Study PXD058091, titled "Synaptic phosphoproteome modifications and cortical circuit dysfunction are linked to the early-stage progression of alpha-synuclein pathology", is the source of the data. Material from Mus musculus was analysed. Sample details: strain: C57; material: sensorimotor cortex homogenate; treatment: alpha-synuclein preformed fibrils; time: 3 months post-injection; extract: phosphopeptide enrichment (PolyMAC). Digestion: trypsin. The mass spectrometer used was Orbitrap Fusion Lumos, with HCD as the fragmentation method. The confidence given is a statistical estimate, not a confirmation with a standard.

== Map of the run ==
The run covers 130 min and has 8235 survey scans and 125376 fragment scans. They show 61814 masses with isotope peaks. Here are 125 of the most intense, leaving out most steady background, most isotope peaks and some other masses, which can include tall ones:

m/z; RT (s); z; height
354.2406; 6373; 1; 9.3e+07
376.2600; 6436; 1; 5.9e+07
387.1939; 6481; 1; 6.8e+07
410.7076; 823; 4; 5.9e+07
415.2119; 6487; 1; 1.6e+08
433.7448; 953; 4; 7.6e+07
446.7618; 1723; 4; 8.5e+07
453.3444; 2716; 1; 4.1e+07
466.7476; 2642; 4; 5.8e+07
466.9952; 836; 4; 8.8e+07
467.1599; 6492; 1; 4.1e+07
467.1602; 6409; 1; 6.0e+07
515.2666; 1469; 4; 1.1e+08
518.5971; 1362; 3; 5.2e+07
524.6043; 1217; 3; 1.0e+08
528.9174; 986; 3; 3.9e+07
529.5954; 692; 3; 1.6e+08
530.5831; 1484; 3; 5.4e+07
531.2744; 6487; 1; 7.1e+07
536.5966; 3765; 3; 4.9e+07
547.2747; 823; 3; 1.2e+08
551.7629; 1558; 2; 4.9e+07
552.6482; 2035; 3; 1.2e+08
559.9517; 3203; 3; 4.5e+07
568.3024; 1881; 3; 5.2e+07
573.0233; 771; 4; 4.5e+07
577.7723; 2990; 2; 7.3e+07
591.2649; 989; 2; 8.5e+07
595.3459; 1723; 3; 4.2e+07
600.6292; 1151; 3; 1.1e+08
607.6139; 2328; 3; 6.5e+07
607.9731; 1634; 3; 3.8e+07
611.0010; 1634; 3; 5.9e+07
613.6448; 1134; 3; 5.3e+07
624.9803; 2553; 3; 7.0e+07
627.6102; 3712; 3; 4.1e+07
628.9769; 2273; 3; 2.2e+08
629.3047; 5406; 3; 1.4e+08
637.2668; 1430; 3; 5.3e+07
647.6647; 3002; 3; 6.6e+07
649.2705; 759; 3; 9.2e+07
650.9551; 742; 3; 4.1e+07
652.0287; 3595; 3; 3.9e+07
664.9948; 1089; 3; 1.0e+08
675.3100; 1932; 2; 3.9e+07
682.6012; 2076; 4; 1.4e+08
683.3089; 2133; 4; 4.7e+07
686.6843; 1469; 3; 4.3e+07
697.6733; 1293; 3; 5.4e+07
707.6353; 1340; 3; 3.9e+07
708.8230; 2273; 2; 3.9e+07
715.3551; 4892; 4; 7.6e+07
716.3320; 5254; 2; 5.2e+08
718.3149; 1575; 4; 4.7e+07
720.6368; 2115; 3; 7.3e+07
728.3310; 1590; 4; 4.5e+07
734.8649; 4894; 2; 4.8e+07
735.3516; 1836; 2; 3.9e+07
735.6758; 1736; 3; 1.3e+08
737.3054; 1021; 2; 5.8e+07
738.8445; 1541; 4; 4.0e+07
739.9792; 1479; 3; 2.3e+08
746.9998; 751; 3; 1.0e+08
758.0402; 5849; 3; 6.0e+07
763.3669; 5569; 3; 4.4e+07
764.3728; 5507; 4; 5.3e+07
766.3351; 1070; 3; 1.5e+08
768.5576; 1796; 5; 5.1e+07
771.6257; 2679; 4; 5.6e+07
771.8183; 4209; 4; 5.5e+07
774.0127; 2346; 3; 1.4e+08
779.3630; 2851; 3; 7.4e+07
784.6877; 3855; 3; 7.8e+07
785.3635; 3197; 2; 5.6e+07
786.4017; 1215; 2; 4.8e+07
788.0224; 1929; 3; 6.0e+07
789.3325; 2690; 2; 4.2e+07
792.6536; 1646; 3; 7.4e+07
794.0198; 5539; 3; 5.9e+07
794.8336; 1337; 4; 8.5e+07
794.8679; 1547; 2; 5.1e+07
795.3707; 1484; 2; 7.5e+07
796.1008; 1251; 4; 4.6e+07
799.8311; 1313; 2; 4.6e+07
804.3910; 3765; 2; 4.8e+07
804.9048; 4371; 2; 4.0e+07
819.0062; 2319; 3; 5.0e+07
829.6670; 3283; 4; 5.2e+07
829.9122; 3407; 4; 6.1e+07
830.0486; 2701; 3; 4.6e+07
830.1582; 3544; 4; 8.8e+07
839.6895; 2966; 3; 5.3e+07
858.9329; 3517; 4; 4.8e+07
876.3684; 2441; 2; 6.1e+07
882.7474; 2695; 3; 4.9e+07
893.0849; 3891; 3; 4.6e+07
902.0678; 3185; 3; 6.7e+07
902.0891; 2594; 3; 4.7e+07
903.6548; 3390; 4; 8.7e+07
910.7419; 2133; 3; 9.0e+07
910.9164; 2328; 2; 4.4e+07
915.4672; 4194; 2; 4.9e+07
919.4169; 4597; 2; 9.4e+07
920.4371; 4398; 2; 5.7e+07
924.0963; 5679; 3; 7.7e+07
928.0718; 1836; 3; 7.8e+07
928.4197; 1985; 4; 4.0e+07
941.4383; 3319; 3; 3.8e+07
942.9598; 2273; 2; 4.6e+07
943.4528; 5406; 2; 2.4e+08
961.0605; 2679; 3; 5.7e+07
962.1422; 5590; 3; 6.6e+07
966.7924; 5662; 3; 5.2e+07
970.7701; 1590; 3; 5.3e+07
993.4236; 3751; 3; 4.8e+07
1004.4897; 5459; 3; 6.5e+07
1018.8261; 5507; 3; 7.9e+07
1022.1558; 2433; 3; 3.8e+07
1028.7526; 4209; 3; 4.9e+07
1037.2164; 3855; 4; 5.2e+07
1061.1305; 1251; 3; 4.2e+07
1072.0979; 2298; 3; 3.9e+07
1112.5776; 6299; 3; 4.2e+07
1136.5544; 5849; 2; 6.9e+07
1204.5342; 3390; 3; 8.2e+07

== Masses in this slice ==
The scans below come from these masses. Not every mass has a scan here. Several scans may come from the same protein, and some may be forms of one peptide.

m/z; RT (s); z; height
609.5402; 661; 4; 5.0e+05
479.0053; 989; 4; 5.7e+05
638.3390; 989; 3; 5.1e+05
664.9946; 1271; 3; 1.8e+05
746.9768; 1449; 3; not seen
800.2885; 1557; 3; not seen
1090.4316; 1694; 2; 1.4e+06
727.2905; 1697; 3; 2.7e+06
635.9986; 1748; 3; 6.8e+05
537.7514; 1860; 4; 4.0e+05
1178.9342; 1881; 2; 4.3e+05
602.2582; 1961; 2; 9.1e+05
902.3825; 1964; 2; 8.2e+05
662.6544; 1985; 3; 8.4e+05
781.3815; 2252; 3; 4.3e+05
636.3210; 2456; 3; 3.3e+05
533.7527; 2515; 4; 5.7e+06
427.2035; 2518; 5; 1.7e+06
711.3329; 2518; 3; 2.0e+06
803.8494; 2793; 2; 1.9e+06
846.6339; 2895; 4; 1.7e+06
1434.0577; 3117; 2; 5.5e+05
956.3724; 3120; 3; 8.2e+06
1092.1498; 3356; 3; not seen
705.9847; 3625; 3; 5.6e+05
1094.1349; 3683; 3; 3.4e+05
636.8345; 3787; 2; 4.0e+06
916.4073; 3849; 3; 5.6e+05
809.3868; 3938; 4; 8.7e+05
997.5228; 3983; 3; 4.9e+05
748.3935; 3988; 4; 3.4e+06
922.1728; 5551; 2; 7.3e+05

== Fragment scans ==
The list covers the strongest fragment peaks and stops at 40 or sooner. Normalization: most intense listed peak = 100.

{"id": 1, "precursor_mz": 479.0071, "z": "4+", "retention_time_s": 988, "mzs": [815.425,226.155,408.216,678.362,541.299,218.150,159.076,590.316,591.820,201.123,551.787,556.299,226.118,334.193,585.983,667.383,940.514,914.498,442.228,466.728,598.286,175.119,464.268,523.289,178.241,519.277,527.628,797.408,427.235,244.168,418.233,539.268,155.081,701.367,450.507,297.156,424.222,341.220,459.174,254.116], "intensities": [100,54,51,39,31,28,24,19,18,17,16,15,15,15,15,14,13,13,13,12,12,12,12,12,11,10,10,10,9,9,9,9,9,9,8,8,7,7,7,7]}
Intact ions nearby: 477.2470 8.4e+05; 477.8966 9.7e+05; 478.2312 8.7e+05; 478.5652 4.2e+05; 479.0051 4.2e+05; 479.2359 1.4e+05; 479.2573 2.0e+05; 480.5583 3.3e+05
Explained peaks: y2+ +AK (218.150) | y4+ +AE (418.233) | y5+ +T (519.277) | y6+ +A (590.316) | y8+ +PQ (815.425) | y8++ (408.216) | y9+ +V (914.498) | y13++ (678.362) | y15+++ +PK (527.628) | b2+ +SA (159.076) | y2-NH3+ (201.123) | y8-H2O+ (797.408) | PQ internal (226.118) | PK internal (226.155) | PQA internal (297.156) | KPDT internal (442.228) | PDTKV internal (541.299) | PQATAE internal (598.286)
Assignment: SASSPKPDTKVPQATAEAK, probability 0.99
Protein: Cell cycle exit and neuronal differentiation protein 1 (Cend1, Q9JKC6)

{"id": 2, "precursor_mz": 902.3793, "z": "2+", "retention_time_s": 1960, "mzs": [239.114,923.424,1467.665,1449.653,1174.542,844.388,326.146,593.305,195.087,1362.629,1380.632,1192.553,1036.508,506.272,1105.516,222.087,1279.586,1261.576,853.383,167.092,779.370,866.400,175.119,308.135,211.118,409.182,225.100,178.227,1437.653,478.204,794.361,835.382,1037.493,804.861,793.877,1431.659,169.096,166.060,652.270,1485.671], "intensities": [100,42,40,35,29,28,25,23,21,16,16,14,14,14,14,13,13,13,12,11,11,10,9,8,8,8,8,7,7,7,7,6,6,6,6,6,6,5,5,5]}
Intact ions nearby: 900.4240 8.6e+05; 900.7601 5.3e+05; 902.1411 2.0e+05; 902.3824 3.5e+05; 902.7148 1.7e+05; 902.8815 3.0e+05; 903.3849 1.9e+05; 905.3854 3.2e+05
Explained peaks: y1+ +R (175.119) | y4+ +PFS (506.272) | y5+ +S (593.305) | y7+ +GE (779.370) | y8+ +S (866.400) | y9+ +G (923.424) | y10+ +I (1036.508) | b2+ +TH (239.114) | b3+ +S (326.146) | y12-H3PO4+ (1192.553) | y13-H3PO4+ (1279.586) | y14-H3PO4+ (1380.632) | y15-H3PO4+ (1467.665) | b3-H2O+ (308.135) | b4-H2O+ (409.182) | a2+ (211.118) | HS internal (225.100)
Assignment: THSTSSS[+79.9663]IGSGESPFSR, probability 0.75 or THSTSS[+79.9663]SIGSGESPFSR, probability 0.15
The site of the modification is ambiguous.
Protein: Protein NDRG3 (Ndrg3, Q9QYF9)

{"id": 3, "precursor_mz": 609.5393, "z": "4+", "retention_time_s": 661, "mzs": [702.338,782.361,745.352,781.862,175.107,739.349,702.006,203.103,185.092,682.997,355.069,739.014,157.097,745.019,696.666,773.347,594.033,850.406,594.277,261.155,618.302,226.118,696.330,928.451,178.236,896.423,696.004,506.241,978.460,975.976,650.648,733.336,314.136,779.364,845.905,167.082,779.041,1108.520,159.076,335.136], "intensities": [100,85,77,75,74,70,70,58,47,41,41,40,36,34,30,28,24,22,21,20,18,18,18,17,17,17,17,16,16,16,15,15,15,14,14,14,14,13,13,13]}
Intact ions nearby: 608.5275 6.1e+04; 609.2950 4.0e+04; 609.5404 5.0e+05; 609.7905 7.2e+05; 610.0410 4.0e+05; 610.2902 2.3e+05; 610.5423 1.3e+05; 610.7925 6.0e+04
Explained peaks: y2+ +NK (261.155) | y4+ +MN (506.241) | y7+ +SKE (850.406) | y8+ +Q (978.460) | y10++ +KE (618.302) | y12++ +DD (733.336) | y13++ +P (781.862) | y14++ +K (845.905) | y15++ +T (896.423) | y17+++ +SA (650.648) | y18+++ +P (682.997) | y19+++ +G (702.006) | y20+++ +E (745.019) | b2+ +TT (203.103) | y6-H2O+ (745.352) | y13-NH3++ (773.347) | y20-NH3++ (1108.520) | b2-H2O+ (185.092) | b3-H2O+ (314.136) | a2+ (175.107) | SA internal (159.076) | y19+++ isotope (702.338) | y13++ isotope (782.361)
Assignment: TTEGPSATKPDDKEQSKEMNNK, probability 0.99
Protein: Microtubule-associated protein 6 (Map6, Q7TSJ2)

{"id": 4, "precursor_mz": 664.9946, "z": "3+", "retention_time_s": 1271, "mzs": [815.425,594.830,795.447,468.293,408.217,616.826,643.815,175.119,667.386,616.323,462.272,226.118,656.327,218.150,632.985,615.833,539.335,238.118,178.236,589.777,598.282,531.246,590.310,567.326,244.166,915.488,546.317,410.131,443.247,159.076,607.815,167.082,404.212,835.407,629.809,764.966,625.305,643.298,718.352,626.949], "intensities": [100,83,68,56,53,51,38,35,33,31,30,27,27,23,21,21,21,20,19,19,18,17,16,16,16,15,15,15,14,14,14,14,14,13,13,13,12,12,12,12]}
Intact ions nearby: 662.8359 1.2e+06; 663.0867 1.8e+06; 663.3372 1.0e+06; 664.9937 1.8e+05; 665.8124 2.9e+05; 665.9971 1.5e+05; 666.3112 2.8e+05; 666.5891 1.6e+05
Explained peaks: y2+ +AK (218.150) | y6+ (590.310) | y8+ +PQ (815.425) | y8++ (408.217) | b2+ +SA (159.076) | b11++ (589.777) | PQATAE internal (598.282)
Assignment: SASS[+79.9663]PKPDTKVPQATAEAK, probability 0.35 or SASSPKPDT[+79.9663]KVPQATAEAK, probability 0.15 or SAS[+79.9663]SPKPDTKVPQATAEAK, probability 0.05
The site of the modification is ambiguous.
Protein: Cell cycle exit and neuronal differentiation protein 1 (Cend1, Q9JKC6), if the peptide is right

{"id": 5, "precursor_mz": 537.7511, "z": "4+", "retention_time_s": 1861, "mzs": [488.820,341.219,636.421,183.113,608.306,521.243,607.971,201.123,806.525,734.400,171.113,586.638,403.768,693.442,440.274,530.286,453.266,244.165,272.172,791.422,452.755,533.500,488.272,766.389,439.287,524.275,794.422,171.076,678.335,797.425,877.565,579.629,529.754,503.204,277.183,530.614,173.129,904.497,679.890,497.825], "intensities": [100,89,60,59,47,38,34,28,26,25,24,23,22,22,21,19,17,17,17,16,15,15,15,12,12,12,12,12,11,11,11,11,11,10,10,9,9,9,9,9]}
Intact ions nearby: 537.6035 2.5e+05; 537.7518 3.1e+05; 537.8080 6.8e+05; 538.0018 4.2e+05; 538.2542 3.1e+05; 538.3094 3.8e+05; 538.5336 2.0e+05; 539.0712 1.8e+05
Explained peaks: y3+ +HRK (440.274) | y4++ +L (277.183) | y6+ +DE (797.425) | y13-H3PO4++ (794.422) | a2+ (201.123) | precursor-NH3++++ (533.500)
Assignment: EVSM[+15.9949]DDHKLS[+79.9663]LDELHRK, probability 0.70 or EVS[+79.9663]M[+15.9949]DDHKLSLDELHRK, probability 0.20
The site of the modification is ambiguous.
Protein: Sodium/potassium-transporting ATPase subunit alpha-1 (Atp1a1, Q8VDN2)

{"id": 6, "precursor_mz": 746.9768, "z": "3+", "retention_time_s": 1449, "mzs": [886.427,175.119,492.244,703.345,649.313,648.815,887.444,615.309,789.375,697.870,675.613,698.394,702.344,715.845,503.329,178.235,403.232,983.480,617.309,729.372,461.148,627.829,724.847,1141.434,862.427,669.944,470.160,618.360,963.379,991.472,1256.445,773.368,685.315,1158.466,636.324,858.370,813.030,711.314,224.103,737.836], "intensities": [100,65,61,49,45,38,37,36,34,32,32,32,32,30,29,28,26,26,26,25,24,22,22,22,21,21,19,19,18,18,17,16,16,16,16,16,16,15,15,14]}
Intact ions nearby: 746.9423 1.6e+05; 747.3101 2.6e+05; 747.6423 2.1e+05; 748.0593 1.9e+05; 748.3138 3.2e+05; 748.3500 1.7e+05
Explained peaks: y1+ +R (175.119) | y3+ +LD (403.232) | y5+ +PD (615.309) | y6+ +S (702.344) | y7+ +S (789.375) | y8+ +P (886.427) | y9+ +P (983.480) | y9++ (492.244) | b11+ (1256.445) | y6-NH3+ (685.315) | b8-NH3++ (470.160) | b11-H3PO4+ (1158.466) | SDEE internal (461.148)
Assignment: T[+79.9663]EARSSDEENGPPSSPDLDR, probability 0.40 or TEARSS[+79.9663]DEENGPPSSPDLDR, probability 0.25 or TEARS[+79.9663]SDEENGPPSSPDLDR, probability 0.25
The site of the modification is ambiguous.
Protein: Proline-rich AKT1 substrate 1 (Akt1s1, Q9D1F4)

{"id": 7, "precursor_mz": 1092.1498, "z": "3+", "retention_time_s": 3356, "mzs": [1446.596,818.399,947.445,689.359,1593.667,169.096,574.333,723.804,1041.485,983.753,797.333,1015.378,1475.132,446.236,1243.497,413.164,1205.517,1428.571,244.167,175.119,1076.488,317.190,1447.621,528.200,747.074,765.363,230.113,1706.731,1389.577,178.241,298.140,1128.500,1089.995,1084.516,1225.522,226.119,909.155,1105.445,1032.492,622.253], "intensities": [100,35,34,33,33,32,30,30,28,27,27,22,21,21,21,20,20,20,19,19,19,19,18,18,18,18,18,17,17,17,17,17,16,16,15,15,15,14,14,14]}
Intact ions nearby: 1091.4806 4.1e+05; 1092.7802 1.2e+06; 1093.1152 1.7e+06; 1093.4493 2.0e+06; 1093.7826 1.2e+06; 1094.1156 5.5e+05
Explained peaks: no ion series assigned
Assignment: not identified

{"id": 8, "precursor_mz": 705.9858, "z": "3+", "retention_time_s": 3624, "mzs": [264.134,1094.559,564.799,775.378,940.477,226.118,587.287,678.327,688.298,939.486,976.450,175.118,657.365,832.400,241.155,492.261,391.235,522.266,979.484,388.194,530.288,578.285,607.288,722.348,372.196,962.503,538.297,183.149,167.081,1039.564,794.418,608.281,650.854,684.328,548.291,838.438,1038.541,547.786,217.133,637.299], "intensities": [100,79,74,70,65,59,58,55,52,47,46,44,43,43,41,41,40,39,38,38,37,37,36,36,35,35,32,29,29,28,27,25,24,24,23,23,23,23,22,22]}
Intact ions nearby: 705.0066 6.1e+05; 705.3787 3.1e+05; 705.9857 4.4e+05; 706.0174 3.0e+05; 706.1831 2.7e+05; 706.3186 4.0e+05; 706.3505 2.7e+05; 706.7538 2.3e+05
Explained peaks: y1+ +R (175.118) | y4+ +SVM (492.261) | y5+ +D (607.288) | y6+ +A (678.327) | y7+ +P (775.378) | y7++ (388.194) | y8+ +G (832.400) | y10+ +GS (976.450) | b7-H2O+ (538.297) | GPA internal (226.118)
Assignment: SGLGLGAASAS[+79.9663]TSGSGPADSVMR, probability 0.25 or SGLGLGAASASTS[+79.9663]GSGPADSVMR, probability 0.25 or S[+79.9663]GLGLGAASASTSGSGPADSVMR, probability 0.15 or SGLGLGAAS[+79.9663]ASTSGSGPADSVMR, probability 0.15
The site of the modification is ambiguous.
Protein: Microtubule-associated protein 6 (Map6, Q7TSJ2), if the peptide is right

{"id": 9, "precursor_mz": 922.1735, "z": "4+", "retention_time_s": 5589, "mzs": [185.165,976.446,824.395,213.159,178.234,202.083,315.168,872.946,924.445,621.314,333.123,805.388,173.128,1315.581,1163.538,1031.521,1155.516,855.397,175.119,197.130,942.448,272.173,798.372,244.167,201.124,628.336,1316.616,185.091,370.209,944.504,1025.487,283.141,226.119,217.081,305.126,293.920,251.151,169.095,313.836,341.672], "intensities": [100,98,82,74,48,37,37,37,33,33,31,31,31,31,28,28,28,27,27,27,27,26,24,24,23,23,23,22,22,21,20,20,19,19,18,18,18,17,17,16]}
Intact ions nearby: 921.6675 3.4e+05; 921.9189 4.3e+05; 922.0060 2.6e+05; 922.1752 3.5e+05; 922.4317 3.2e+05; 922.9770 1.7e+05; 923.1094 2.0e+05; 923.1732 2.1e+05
Explained peaks: no ion series assigned
Assignment: unidentified

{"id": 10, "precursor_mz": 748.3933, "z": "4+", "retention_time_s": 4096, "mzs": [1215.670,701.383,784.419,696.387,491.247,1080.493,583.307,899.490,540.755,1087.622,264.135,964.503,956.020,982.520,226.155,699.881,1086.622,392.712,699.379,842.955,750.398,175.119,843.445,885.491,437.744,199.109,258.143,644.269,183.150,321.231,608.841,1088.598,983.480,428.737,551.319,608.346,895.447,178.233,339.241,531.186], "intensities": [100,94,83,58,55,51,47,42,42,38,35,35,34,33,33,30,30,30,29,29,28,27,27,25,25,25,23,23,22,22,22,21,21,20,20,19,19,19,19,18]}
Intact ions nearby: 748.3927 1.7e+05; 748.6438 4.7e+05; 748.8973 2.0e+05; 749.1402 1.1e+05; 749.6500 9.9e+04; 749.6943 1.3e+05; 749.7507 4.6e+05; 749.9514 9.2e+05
Explained peaks: y4+ (491.247) | y6+ +PI (701.383) | y9+ +PTT[+79.9663] (1080.493) | y9++ (540.755) | b2+ +KP (226.155) | b3+ +L (339.241) | b5+ +PD (551.319) | b8++ +HVS (437.744) | b10+ +IV (1086.622) | b11+ +E (1215.670) | b11++ (608.346) | b15++ (842.955) | b16++ +I (899.490) | b17++ +L (956.020) | y2-NH3+ (258.143) | y7-H3PO4+ (784.419) | y7-H3PO4++ (392.712) | y9-H3PO4+ (982.520) | b3-H2O+ (321.231) | b8-H2O++ (428.737) | PT internal (199.109) | PKDEI internal (583.307) | b10+ isotope (1087.622)
Assignment: KPLPDHVSIVEPKDEILPTT[+79.9663]PISEQK, probability 0.90
Protein: Small ribosomal subunit protein uS3 (Rps3, P62908)

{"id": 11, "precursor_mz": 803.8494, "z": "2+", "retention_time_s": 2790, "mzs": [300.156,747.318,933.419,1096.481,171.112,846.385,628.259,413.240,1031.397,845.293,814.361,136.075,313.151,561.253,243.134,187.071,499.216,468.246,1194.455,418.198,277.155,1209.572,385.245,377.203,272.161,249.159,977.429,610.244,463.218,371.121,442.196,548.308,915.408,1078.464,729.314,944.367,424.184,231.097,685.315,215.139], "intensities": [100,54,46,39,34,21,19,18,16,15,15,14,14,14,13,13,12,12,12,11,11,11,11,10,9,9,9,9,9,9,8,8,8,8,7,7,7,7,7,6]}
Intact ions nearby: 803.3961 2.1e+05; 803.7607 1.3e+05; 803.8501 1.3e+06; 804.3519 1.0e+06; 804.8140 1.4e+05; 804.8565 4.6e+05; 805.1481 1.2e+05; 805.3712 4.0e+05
Explained peaks: y3+ +KET (377.203) | y7+ (845.293) | y8+ +V (944.367) | y9+ +S (1031.397) | y10+ +Y (1194.455) | y13++ +GEL (747.318) | b2+ +LG (171.112) | b3+ +E (300.156) | b4+ +L (413.240) | y2-H2O+ (231.097) | y5-H3PO4+ (561.253) | y8-H3PO4+ (846.385) | y9-H3PO4+ (933.419) | y10-H3PO4+ (1096.481) | y11-H3PO4+ (1209.572) | a3+ (272.161) | a4+ (385.245) | GE internal (187.071) | EL-CO internal (215.139) | EL internal (243.134) | LY-CO internal (249.159) | LY internal (277.155) | GELY internal (463.218) | Y immonium (136.075)
Assignment: LGELYSVGES[+79.9663]DKET, probability 0.95
Protein: Cadherin-8 (Cdh8, P97291)

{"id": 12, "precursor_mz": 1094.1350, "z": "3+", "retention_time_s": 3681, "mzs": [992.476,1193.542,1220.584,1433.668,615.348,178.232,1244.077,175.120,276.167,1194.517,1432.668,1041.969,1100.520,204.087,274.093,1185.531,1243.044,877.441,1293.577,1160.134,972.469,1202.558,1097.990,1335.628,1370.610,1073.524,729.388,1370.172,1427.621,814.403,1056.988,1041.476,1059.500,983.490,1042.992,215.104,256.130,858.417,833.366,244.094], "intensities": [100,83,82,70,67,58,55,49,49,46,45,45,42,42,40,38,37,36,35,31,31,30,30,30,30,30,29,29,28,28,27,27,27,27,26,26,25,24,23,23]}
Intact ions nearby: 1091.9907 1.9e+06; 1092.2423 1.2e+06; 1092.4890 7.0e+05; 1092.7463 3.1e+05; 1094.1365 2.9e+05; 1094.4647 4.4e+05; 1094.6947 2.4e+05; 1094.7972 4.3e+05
Explained peaks: y1+ +R (175.120) | y2+ +T (276.167) | y5+ +PLE (615.348) | y6+ +N (729.388) | y7+ +E (858.417) | y8+ +N (972.469) | y9+ +T (1073.524) | y10+ +F (1220.584) | y11+ +D (1335.628) | y12+ +P (1432.668) | y17++ (1041.476) | b2+ +VD (215.104) | y10-H2O+ (1202.558) | y17-H3PO4++ (992.476) | y18-H3PO4++ (1056.988) | y19-H3PO4++ (1100.520) | y21-H3PO4++ (1193.542) | y22-H3PO4++ (1244.077) | b14-H3PO4+ (1427.621) | NE internal (244.094) | y12+ isotope (1433.668)
Assignment: VDNS[+79.9663]SLTGESEPQTRS[+79.9663]PDFTNENPLETR, probability 0.40 or VDNSS[+79.9663]LTGESEPQTRS[+79.9663]PDFTNENPLETR, probability 0.40 or VDNSS[+79.9663]LTGESEPQT[+79.9663]RSPDFTNENPLETR, probability 0.10 or VDNS[+79.9663]SLTGESEPQT[+79.9663]RSPDFTNENPLETR, probability 0.10
The site of the modification is ambiguous.
Protein: Sodium/potassium-transporting ATPase subunit alpha-1 (Atp1a1, Q8VDN2)

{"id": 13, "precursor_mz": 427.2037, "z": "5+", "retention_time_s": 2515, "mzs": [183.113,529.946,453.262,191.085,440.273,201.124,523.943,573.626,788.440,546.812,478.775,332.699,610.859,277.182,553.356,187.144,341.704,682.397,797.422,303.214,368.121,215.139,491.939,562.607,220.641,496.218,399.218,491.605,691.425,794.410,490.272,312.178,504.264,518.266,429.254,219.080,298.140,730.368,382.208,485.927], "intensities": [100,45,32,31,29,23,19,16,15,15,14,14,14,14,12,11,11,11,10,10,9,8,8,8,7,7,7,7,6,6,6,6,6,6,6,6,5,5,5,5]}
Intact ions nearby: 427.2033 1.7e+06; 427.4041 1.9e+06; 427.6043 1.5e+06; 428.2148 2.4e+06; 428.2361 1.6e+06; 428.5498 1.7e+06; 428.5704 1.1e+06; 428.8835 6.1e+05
Explained peaks: y2+ +RK (303.214) | y3+ +H (440.273) | y3++ (220.641) | y4+ +L (553.356) | y4++ (277.182) | y5+ +E (682.397) | y5++ (341.704) | y6+ +D (797.422) | y6++ (399.218) | y13+++ (562.607) | y5-H2O++ (332.699) | y8-H3PO4++ (490.272) | y9-H3PO4++ (546.812) | y10-H3PO4++ (610.859) | y13-H3PO4++ (794.410) | b3-H2O+ (298.140) | a2+ (201.124) | DDH internal (368.121) | DDHK internal (496.218)
Assignment: EVSMDDHKLS[+79.9663]LDELHRK, probability 0.99
Protein: Sodium/potassium-transporting ATPase subunit alpha-1 (Atp1a1, Q8VDN2)

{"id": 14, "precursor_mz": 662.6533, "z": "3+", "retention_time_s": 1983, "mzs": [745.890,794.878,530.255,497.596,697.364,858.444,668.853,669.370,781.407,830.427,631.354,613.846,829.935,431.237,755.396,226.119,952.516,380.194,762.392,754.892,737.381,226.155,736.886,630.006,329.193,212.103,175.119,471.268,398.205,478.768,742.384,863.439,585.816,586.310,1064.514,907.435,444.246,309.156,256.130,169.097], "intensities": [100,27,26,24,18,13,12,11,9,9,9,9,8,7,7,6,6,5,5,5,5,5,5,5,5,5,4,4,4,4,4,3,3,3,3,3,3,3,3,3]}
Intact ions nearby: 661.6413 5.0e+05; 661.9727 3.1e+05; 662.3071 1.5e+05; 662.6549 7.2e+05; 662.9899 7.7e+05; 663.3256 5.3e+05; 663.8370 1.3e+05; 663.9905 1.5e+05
Explained peaks: y1+ +R (175.119) | y3+ +PG (329.193) | y5+ +AA (471.268) | y9++ (478.768) | y11++ +VD (585.816) | y15++ (794.878) | y18++ +GPA (907.435) | b5+ (398.205) | y13-H3PO4++ (668.853) | y14-H3PO4++ (697.364) | y15-H3PO4++ (745.890) | y16-H3PO4++ (781.407) | y17-H3PO4++ (829.935) | y18-H3PO4++ (858.444) | b3-H2O+ (212.103) | b4-H2O+ (309.156) | b5-H2O+ (380.194) | PA internal (169.097) | GPA internal (226.119) | TGP internal (256.130)
Assignment: ATGPAPGPS[+79.9663]VDRETVAAPGR, probability 0.98
Protein: Microtubule-associated protein 6 (Map6, Q7TSJ2)

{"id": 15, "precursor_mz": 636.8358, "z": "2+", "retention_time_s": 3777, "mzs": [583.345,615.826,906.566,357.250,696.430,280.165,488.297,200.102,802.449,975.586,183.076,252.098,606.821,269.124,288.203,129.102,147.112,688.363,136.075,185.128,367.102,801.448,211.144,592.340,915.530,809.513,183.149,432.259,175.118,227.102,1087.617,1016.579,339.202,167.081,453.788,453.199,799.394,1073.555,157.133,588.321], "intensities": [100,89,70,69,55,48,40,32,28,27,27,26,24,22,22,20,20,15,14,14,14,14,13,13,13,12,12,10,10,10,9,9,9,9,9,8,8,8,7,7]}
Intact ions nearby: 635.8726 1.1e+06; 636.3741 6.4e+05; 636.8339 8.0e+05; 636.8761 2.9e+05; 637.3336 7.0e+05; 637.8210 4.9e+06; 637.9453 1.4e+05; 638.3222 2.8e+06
Explained peaks: y1+ +K (147.112) | y3+ +PL (357.250) | y5+ +PE (583.345) | y6+ +L (696.430) | y7+ +L (809.513) | y8+ +P (906.566) | y8++ (453.788) | y9+ +S[+79.9663] (1073.555) | b2+ +AQ (200.102) | b3+ +S[+79.9663] (367.102) | y1-H2O+ (129.102) | y9-H3PO4+ (975.586) | y9-H3PO4++ (488.297) | b2-NH3+ (183.076) | b3-H3PO4+ (269.124) | b6-H3PO4+ (592.340) | PL-CO internal (183.149) | PL internal (211.144) | PE internal (227.102)
Assignment: AQS[+79.9663]PLLPEPLK, probability 0.99
Protein: Microtubule-associated protein 6 (Map6, Q7TSJ2)

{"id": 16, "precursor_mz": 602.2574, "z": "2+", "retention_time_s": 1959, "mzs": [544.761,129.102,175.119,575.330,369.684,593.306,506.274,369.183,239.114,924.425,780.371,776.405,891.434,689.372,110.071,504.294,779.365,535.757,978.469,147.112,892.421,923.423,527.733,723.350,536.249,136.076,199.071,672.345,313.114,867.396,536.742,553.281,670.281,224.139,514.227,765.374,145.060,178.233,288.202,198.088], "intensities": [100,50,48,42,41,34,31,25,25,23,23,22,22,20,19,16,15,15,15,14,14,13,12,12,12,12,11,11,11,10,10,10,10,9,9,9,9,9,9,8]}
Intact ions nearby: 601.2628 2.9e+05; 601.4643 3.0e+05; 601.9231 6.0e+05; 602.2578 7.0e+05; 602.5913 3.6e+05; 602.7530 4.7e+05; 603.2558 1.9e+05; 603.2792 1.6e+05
Explained peaks: y1+ +R (175.119) | y4+ +PFS (506.274) | y5+ +S (593.306) | y7+ +GE (779.365) | y9+ +GS (923.423)
Assignment: S[+79.9663]IGSGESPFSR, probability 0.95
Protein: Protein NDRG3 (Ndrg3, Q9QYF9)

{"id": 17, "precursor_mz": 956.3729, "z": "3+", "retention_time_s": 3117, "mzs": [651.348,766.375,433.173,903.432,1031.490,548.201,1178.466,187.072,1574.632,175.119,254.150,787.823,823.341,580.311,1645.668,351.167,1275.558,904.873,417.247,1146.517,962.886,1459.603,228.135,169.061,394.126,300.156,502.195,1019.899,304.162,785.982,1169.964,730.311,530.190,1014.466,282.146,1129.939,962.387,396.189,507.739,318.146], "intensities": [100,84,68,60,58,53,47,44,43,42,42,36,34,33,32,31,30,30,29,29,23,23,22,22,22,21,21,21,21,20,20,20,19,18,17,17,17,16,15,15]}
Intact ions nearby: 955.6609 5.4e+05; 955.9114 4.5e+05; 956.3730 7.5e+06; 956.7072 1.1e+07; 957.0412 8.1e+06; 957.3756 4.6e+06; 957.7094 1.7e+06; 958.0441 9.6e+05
Explained peaks: y1+ +R (175.119) | y2+ +E (304.162) | y3+ +L (417.247) | y4+ +Y (580.311) | y5+ +A (651.348) | y6+ +D (766.375) | y7+ +H (903.432) | y8+ +Q (1031.490) | y9+ +D (1146.517) | y10+ +E (1275.558) | b2+ +EG (187.072) | b3+ +I (300.156) | y8-NH3+ (1014.466) | y8-NH3++ (507.739) | y12-H3PO4+ (1459.603) | y12-H3PO4++ (730.311) | y13-H3PO4+ (1574.632) | y13-H3PO4++ (787.823) | y14-H3PO4+ (1645.668) | y14-H3PO4++ (823.341) | y15-H3PO4++ (904.873) | y16-H3PO4++ (962.387) | y17-H3PO4++ (1019.899) | y19-H3PO4++ (1129.939) | b2-H2O+ (169.061) | b3-H2O+ (282.146) | b4-H2O+ (396.189) | b11-NH3+ (1178.466) | IN internal (228.135) | PGY internal (318.146) | YDD internal (394.126) | PGYD internal (433.173) | PGYDD internal (548.201) | y16-H3PO4++ isotope (962.886)
Assignment: EGINPGYDDYADS[+79.9663]DEDQHDAYLER, probability 0.99
Protein: FACT complex subunit SSRP1 (Ssrp1, Q08943)

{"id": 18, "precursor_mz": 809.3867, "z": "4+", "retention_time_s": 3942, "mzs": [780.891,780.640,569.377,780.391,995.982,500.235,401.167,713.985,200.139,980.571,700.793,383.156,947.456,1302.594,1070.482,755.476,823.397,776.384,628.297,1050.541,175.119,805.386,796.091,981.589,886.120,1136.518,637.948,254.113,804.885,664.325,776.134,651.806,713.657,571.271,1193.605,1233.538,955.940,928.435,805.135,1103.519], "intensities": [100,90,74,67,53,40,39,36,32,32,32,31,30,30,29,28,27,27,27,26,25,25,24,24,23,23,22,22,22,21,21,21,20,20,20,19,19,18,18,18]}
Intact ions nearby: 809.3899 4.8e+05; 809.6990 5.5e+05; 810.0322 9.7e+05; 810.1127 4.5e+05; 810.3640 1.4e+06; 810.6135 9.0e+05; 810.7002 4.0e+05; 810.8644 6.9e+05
Explained peaks: y1+ +R (175.119) | y5+ (569.377) | y7+ +SV (755.476) | y9+ +PQ (980.571) | precursor-NH3++++ (804.885) | precursor-NH3++++ isotope (805.135) | precursor-NH3++++ 2nd isotope (805.386)
Assignment: QAGS[+79.9663]HSNSFRLSN[+0.9840]GRTEDVEPQSVPLLAR with an M+1 precursor, probability 0.25 or QAGS[+79.9663]HSN[+0.9840]SFRLSNGRTEDVEPQSVPLLAR with an M+1 precursor, probability 0.15 or QAGS[+79.9663]HSNSFRLSNGRTEDVEPQ[+0.9840]SVPLLAR with an M+1 precursor, probability 0.15
Protein: Receptor-type tyrosine-protein phosphatase alpha (Ptpra, P18052), if the peptide is right

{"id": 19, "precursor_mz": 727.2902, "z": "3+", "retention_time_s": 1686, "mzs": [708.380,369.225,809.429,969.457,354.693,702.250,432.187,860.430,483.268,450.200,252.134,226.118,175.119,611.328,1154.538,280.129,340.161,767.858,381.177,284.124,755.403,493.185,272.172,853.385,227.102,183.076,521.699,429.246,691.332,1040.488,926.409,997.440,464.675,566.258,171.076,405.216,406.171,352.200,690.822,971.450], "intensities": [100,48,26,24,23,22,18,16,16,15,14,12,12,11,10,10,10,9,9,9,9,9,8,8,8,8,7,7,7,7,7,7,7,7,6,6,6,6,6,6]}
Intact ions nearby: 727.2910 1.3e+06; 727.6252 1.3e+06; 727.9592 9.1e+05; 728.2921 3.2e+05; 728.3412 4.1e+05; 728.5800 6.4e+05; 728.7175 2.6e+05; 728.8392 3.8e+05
Explained peaks: y1+ +R (175.119) | y2+ +P (272.172) | y3+ +P (369.225) | y4+ +N (483.268) | y5+ +Q (611.328) | y6+ +P (708.380) | y6++ (354.693) | y7+ +T (809.429) | y7++ (405.216) | y8+ +C[+57.0215] (969.457) | y9+ +A (1040.488) | y11+ +GG (1154.538) | y13++ +PE (690.822) | y15++ +PG (767.858) | y3-NH3+ (352.200) | b2-H3PO4+ (183.076) | b3-H3PO4+ (280.129) | b4-H3PO4+ (381.177) | b7-H3PO4+ (702.250) | PQ internal (226.118) | PE internal (227.102) | PGP internal (252.134) | GPE internal (284.124) | PQN internal (340.161)
Assignment: [+42.0106]-AS[+79.9663]PTS[+79.9663]PGPEGGAC[+57.0215]TPQNPPR, probability 0.95
Protein: Isoform 2 of Ankyrin-2 (Ank2, Q8C8R3-2)

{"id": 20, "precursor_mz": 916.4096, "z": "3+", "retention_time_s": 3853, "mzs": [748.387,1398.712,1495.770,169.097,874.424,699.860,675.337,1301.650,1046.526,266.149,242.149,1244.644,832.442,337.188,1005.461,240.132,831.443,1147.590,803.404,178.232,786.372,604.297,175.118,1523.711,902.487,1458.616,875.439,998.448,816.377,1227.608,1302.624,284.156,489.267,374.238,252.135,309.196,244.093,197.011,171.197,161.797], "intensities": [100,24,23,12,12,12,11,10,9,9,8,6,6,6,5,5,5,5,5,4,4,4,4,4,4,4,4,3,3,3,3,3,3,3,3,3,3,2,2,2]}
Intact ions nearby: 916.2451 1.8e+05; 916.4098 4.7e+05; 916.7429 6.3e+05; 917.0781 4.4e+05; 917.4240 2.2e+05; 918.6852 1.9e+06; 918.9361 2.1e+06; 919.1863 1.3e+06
Explained peaks: y3+ +NLK (374.238) | y4+ +D (489.267) | y5+ +D (604.297) | y6+ +A (675.337) | y7+ +Q (803.404) | y8+ +A (874.424) | y9+ +M (1005.461) | b2+ +IQ (242.149) | y7-NH3+ (786.372)
Assignment: IQTSLTSASLGSADENS[+79.9663]MAQADDNLK, probability 0.15 or IQTS[+79.9663]LTSASLGSADENSMAQADDNLK, probability 0.15 or IQTSLTSAS[+79.9663]LGSADENSMAQADDNLK, probability 0.15 or IQTSLTSASLGS[+79.9663]ADENSMAQADDNLK, probability 0.10
The site of the modification is ambiguous.
Protein: Tuberin (Tsc2, Q61037), if the peptide is right

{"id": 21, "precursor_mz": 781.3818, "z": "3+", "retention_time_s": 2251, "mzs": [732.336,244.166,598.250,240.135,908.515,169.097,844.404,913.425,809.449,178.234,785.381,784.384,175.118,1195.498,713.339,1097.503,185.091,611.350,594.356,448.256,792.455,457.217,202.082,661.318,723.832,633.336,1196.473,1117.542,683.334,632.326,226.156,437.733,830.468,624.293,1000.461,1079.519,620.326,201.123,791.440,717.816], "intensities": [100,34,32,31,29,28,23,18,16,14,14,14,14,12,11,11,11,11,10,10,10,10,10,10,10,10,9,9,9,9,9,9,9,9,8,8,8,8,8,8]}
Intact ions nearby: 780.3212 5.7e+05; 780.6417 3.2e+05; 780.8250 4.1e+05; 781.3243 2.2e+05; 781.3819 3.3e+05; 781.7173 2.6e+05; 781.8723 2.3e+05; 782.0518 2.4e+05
Explained peaks: y2+ +PK (244.166) | y6+ (632.326) | y8+ +PD (844.404) | y11+ +PSS[+79.9663] (1195.498) | y11++ (598.250) | y14++ +PAA (717.816) | b2+ +SN (202.082) | b6+ (611.350) | b8+ +PT (809.449) | b9+ +V (908.515) | y2-H2O+ (226.156) | y9-H3PO4+ (913.425) | y9-H3PO4++ (457.217) | y10-H3PO4+ (1000.461) | y11-H3PO4+ (1097.503) | b8-H2O+ (791.440) | PAA internal (240.135)
Assignment: SNLKPAPTVPAAPSS[+79.9663]PDATSEPK, probability 0.90
Protein: Cell cycle exit and neuronal differentiation protein 1 (Cend1, Q9JKC6)

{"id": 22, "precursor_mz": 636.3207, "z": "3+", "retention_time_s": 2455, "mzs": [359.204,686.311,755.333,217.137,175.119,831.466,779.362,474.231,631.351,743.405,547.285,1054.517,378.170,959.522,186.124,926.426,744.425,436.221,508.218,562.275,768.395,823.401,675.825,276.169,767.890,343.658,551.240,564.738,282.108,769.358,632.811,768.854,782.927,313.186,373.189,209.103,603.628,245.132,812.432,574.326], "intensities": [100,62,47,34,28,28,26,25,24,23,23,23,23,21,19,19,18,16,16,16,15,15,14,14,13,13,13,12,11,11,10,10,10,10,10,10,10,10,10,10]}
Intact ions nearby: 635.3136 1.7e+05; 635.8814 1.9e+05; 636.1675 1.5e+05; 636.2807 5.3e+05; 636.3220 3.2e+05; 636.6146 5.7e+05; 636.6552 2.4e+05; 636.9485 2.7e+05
Explained peaks: y1+ +R (175.119) | y2+ +T (276.169) | y5+ +SSP (547.285) | y7+ +PV (743.405) | y12++ (675.825) | y14++ +AL (767.890) | b2+ +ML (245.132) | b3+ +Q (373.189) | y8-H3PO4+ (812.432) | y15-H3PO4++ (782.927) | y15-NH3++ (823.401) | a2+ (217.137) | LQA internal (313.186) | y14++ isotope (768.395)
Assignment: MLQALSPKQS[+79.9663]PVSSPTR, probability 0.85 or MLQALS[+79.9663]PKQSPVSSPTR, probability 0.10
The site of the modification is ambiguous.
Protein: Choline-phosphate cytidylyltransferase B (Pcyt1b, Q811Q9)

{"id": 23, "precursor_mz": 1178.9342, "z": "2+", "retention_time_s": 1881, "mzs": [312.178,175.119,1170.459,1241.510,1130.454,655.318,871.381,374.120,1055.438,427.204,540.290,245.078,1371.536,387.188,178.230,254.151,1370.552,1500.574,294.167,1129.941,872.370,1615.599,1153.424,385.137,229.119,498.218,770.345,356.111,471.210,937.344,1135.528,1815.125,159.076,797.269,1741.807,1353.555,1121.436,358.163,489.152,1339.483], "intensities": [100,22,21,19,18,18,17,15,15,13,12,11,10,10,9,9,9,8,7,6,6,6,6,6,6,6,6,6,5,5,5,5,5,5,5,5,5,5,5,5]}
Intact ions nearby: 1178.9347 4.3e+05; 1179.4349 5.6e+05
Explained peaks: y1+ +R (175.119) | y2+ +H (312.178) | y3+ +D (427.204) | y4+ +I (540.290) | y5+ +D (655.318) | y6+ +D (770.345) | y7+ +T (871.381) | y9+ +S[+79.9663]D (1153.424) | y11+ +AD (1339.483) | b2+ +GT (159.076) | b4+ +LD (387.188) | y2-H2O+ (294.167) | y9-H3PO4+ (1055.438) | y10-H3PO4+ (1170.459) | y11-H3PO4+ (1241.510) | y12-H3PO4+ (1370.552) | b3-H2O+ (254.151) | b5-H2O+ (498.218) | precursor-H3PO4++ (1129.941) | LD internal (229.119) | DE internal (245.078) | DEE-H2O internal (356.111) | LDE internal (358.163) | DEE internal (374.120)
Assignment: GTLDEEDEEADS[+79.9663]DTDDIDHR, probability 0.98
Protein: GPN-loop GTPase 1 (Gpn1, Q8VCE2)

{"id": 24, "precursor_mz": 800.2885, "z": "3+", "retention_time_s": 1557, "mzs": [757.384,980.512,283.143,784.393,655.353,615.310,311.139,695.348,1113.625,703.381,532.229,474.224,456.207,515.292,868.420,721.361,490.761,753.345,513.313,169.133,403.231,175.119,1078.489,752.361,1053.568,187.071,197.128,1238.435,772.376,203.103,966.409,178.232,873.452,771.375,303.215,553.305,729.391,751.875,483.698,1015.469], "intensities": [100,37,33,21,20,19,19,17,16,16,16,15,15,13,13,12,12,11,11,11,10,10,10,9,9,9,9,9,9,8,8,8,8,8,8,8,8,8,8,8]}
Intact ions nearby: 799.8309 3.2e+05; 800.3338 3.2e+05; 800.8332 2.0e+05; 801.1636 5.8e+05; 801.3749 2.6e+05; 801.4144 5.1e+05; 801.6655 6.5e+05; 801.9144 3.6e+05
Explained peaks: y1+ +R (175.119) | y3+ +LD (403.231) | y5+ +PD (615.310) | y8++ +PSS[+79.9663] (483.698) | y9++ +P (532.229) | y7-H3PO4+ (771.375) | y8-H3PO4+ (868.420) | b11-H3PO4+ (1238.435)
Assignment: T[+79.9663]EARSS[+79.9663]DEENGPPSS[+79.9663]PDLDR, probability 0.30 or T[+79.9663]EARS[+79.9663]SDEENGPPSS[+79.9663]PDLDR, probability 0.25 or TEARS[+79.9663]S[+79.9663]DEENGPPSS[+79.9663]PDLDR, probability 0.20 or T[+79.9663]EARSS[+79.9663]DEENGPPS[+79.9663]SPDLDR, probability 0.05
The site of the modification is ambiguous.
Protein: Proline-rich AKT1 substrate 1 (Akt1s1, Q9D1F4), if the peptide is right

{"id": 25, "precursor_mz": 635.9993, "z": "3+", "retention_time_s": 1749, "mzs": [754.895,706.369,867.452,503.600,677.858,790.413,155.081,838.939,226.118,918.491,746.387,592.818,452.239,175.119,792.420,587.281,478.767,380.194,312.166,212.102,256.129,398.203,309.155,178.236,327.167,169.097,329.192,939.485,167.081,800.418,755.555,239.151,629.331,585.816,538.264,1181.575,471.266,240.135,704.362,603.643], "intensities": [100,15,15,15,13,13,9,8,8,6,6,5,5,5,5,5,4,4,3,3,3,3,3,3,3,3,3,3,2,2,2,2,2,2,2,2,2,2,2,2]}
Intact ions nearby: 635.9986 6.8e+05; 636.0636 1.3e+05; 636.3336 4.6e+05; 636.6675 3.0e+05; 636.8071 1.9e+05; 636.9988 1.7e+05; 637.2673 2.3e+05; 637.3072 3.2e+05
Compared with scan 14, this peptide measures about 79.96 Da lighter. Shared peaks include scan 14's b5+, y1+, y3+, y5+, y9++ and y11++. Moved by the same mass, divided by the ion's charge: scan 14's y15++ to 754.895, y18++ to 867.452.
Explained peaks: y1+ +R (175.119) | y3+ +PG (329.192) | y5+ +AA (471.266) | y9++ (478.767) | y11++ +VD (585.816) | y12++ +S (629.331) | y13++ +P (677.858) | y14++ +G (706.369) | y15++ +P (754.895) | y16++ +A (790.413) | y17++ +P (838.939) | y18++ +G (867.452) | b4+ (327.167) | b5+ +A (398.203) | y3-NH3+ (312.166) | y15-NH3++ (746.387) | b2-H2O+ (155.081) | b3-H2O+ (212.102) | b4-H2O+ (309.155) | b5-H2O+ (380.194) | PA internal (169.097) | GPA internal (226.118) | AAP internal (240.135) | TGP internal (256.129)
Assignment: ATGPAPGPSVDRETVAAPGR, probability 0.99
Protein: Microtubule-associated protein 6 (Map6, Q7TSJ2)

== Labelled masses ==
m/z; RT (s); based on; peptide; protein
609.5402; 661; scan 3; TTEGPSATKPDDKEQSKEMNNK; Map6
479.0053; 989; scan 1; SASSPKPDTKVPQATAEAK; Cend1
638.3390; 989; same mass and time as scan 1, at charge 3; SASSPKPDTKVPQATAEAK; Cend1
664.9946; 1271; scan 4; SASS[+79.9663]PKPDTKVPQATAEAK (only a guess); Cend1, if the peptide is right
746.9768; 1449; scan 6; T[+79.9663]EARSSDEENGPPSSPDLDR (site uncertain); Akt1s1
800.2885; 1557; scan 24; T[+79.9663]EARSS[+79.9663]DEENGPPSS[+79.9663]PDLDR (only a guess); Akt1s1, if the peptide is right
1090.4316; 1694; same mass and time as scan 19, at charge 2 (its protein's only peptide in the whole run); [+42.0106]-AS[+79.9663]PTS[+79.9663]PGPEGGAC[+57.0215]TPQNPPR; Ank2 (rests on one peptide)
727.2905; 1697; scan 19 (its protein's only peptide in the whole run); [+42.0106]-AS[+79.9663]PTS[+79.9663]PGPEGGAC[+57.0215]TPQNPPR; Ank2 (rests on one peptide)
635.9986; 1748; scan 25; ATGPAPGPSVDRETVAAPGR; Map6
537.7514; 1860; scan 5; EVSM[+15.9949]DDHKLS[+79.9663]LDELHRK (site uncertain); Atp1a1
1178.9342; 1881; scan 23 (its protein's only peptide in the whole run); GTLDEEDEEADS[+79.9663]DTDDIDHR; Gpn1 (rests on one peptide)
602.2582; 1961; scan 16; S[+79.9663]IGSGESPFSR; Ndrg3
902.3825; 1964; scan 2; THSTSSS[+79.9663]IGSGESPFSR (site uncertain); Ndrg3
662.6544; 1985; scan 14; ATGPAPGPS[+79.9663]VDRETVAAPGR; Map6
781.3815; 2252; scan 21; SNLKPAPTVPAAPSS[+79.9663]PDATSEPK; Cend1
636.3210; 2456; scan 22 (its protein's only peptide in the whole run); MLQALSPKQS[+79.9663]PVSSPTR (site uncertain); Pcyt1b (rests on one peptide)
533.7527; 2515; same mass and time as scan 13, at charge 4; EVSMDDHKLS[+79.9663]LDELHRK; Atp1a1
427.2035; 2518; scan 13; EVSMDDHKLS[+79.9663]LDELHRK; Atp1a1
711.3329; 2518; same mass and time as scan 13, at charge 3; EVSMDDHKLS[+79.9663]LDELHRK; Atp1a1
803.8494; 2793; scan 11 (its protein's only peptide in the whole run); LGELYSVGES[+79.9663]DKET; Cdh8 (rests on one peptide)
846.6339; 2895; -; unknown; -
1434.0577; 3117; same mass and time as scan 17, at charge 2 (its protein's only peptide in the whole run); EGINPGYDDYADS[+79.9663]DEDQHDAYLER; Ssrp1 (rests on one peptide)
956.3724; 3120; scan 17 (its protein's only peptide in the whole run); EGINPGYDDYADS[+79.9663]DEDQHDAYLER; Ssrp1 (rests on one peptide)
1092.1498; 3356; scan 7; unknown; -
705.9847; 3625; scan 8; SGLGLGAASAS[+79.9663]TSGSGPADSVMR (only a guess); Map6, if the peptide is right
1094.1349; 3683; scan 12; VDNS[+79.9663]SLTGESEPQTRS[+79.9663]PDFTNENPLETR (site uncertain); Atp1a1
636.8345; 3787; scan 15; AQS[+79.9663]PLLPEPLK; Map6
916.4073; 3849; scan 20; IQTSLTSASLGSADENS[+79.9663]MAQADDNLK (only a guess); Tsc2, if the peptide is right
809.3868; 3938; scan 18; QAGS[+79.9663]HSNSFRLSN[+0.9840]GRTEDVEPQSVPLLAR with an M+1 precursor (only a guess); Ptpra, if the peptide is right
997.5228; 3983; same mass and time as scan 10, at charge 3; KPLPDHVSIVEPKDEILPTT[+79.9663]PISEQK; Rps3
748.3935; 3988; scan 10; KPLPDHVSIVEPKDEILPTT[+79.9663]PISEQK; Rps3
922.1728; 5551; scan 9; unknown; -

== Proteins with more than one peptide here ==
- Scans 1 and 21: 2 peptides of Cell cycle exit and neuronal differentiation protein 1 (Cend1, Q9JKC6). These scans cover residues 7-25 and 76-98 of its 149 residues. Scan 4 may belong here too.
- Scans 2 and 16: 2 peptides of Protein NDRG3 (Ndrg3, Q9QYF9). These scans cover residues 329-345 of its 375 residues.
- Scans 3, 14, 15 and 25: 3 peptides of Microtubule-associated protein 6 (Map6, Q7TSJ2). These scans cover residues 78-97, 541-562 and 685-695 of its 906 residues. Scan 8 may belong here too.
- Scans 5, 12 and 13: 2 peptides of Sodium/potassium-transporting ATPase subunit alpha-1 (Atp1a1, Q8VDN2). These scans cover residues 38-54 and 213-240 of its 1023 residues.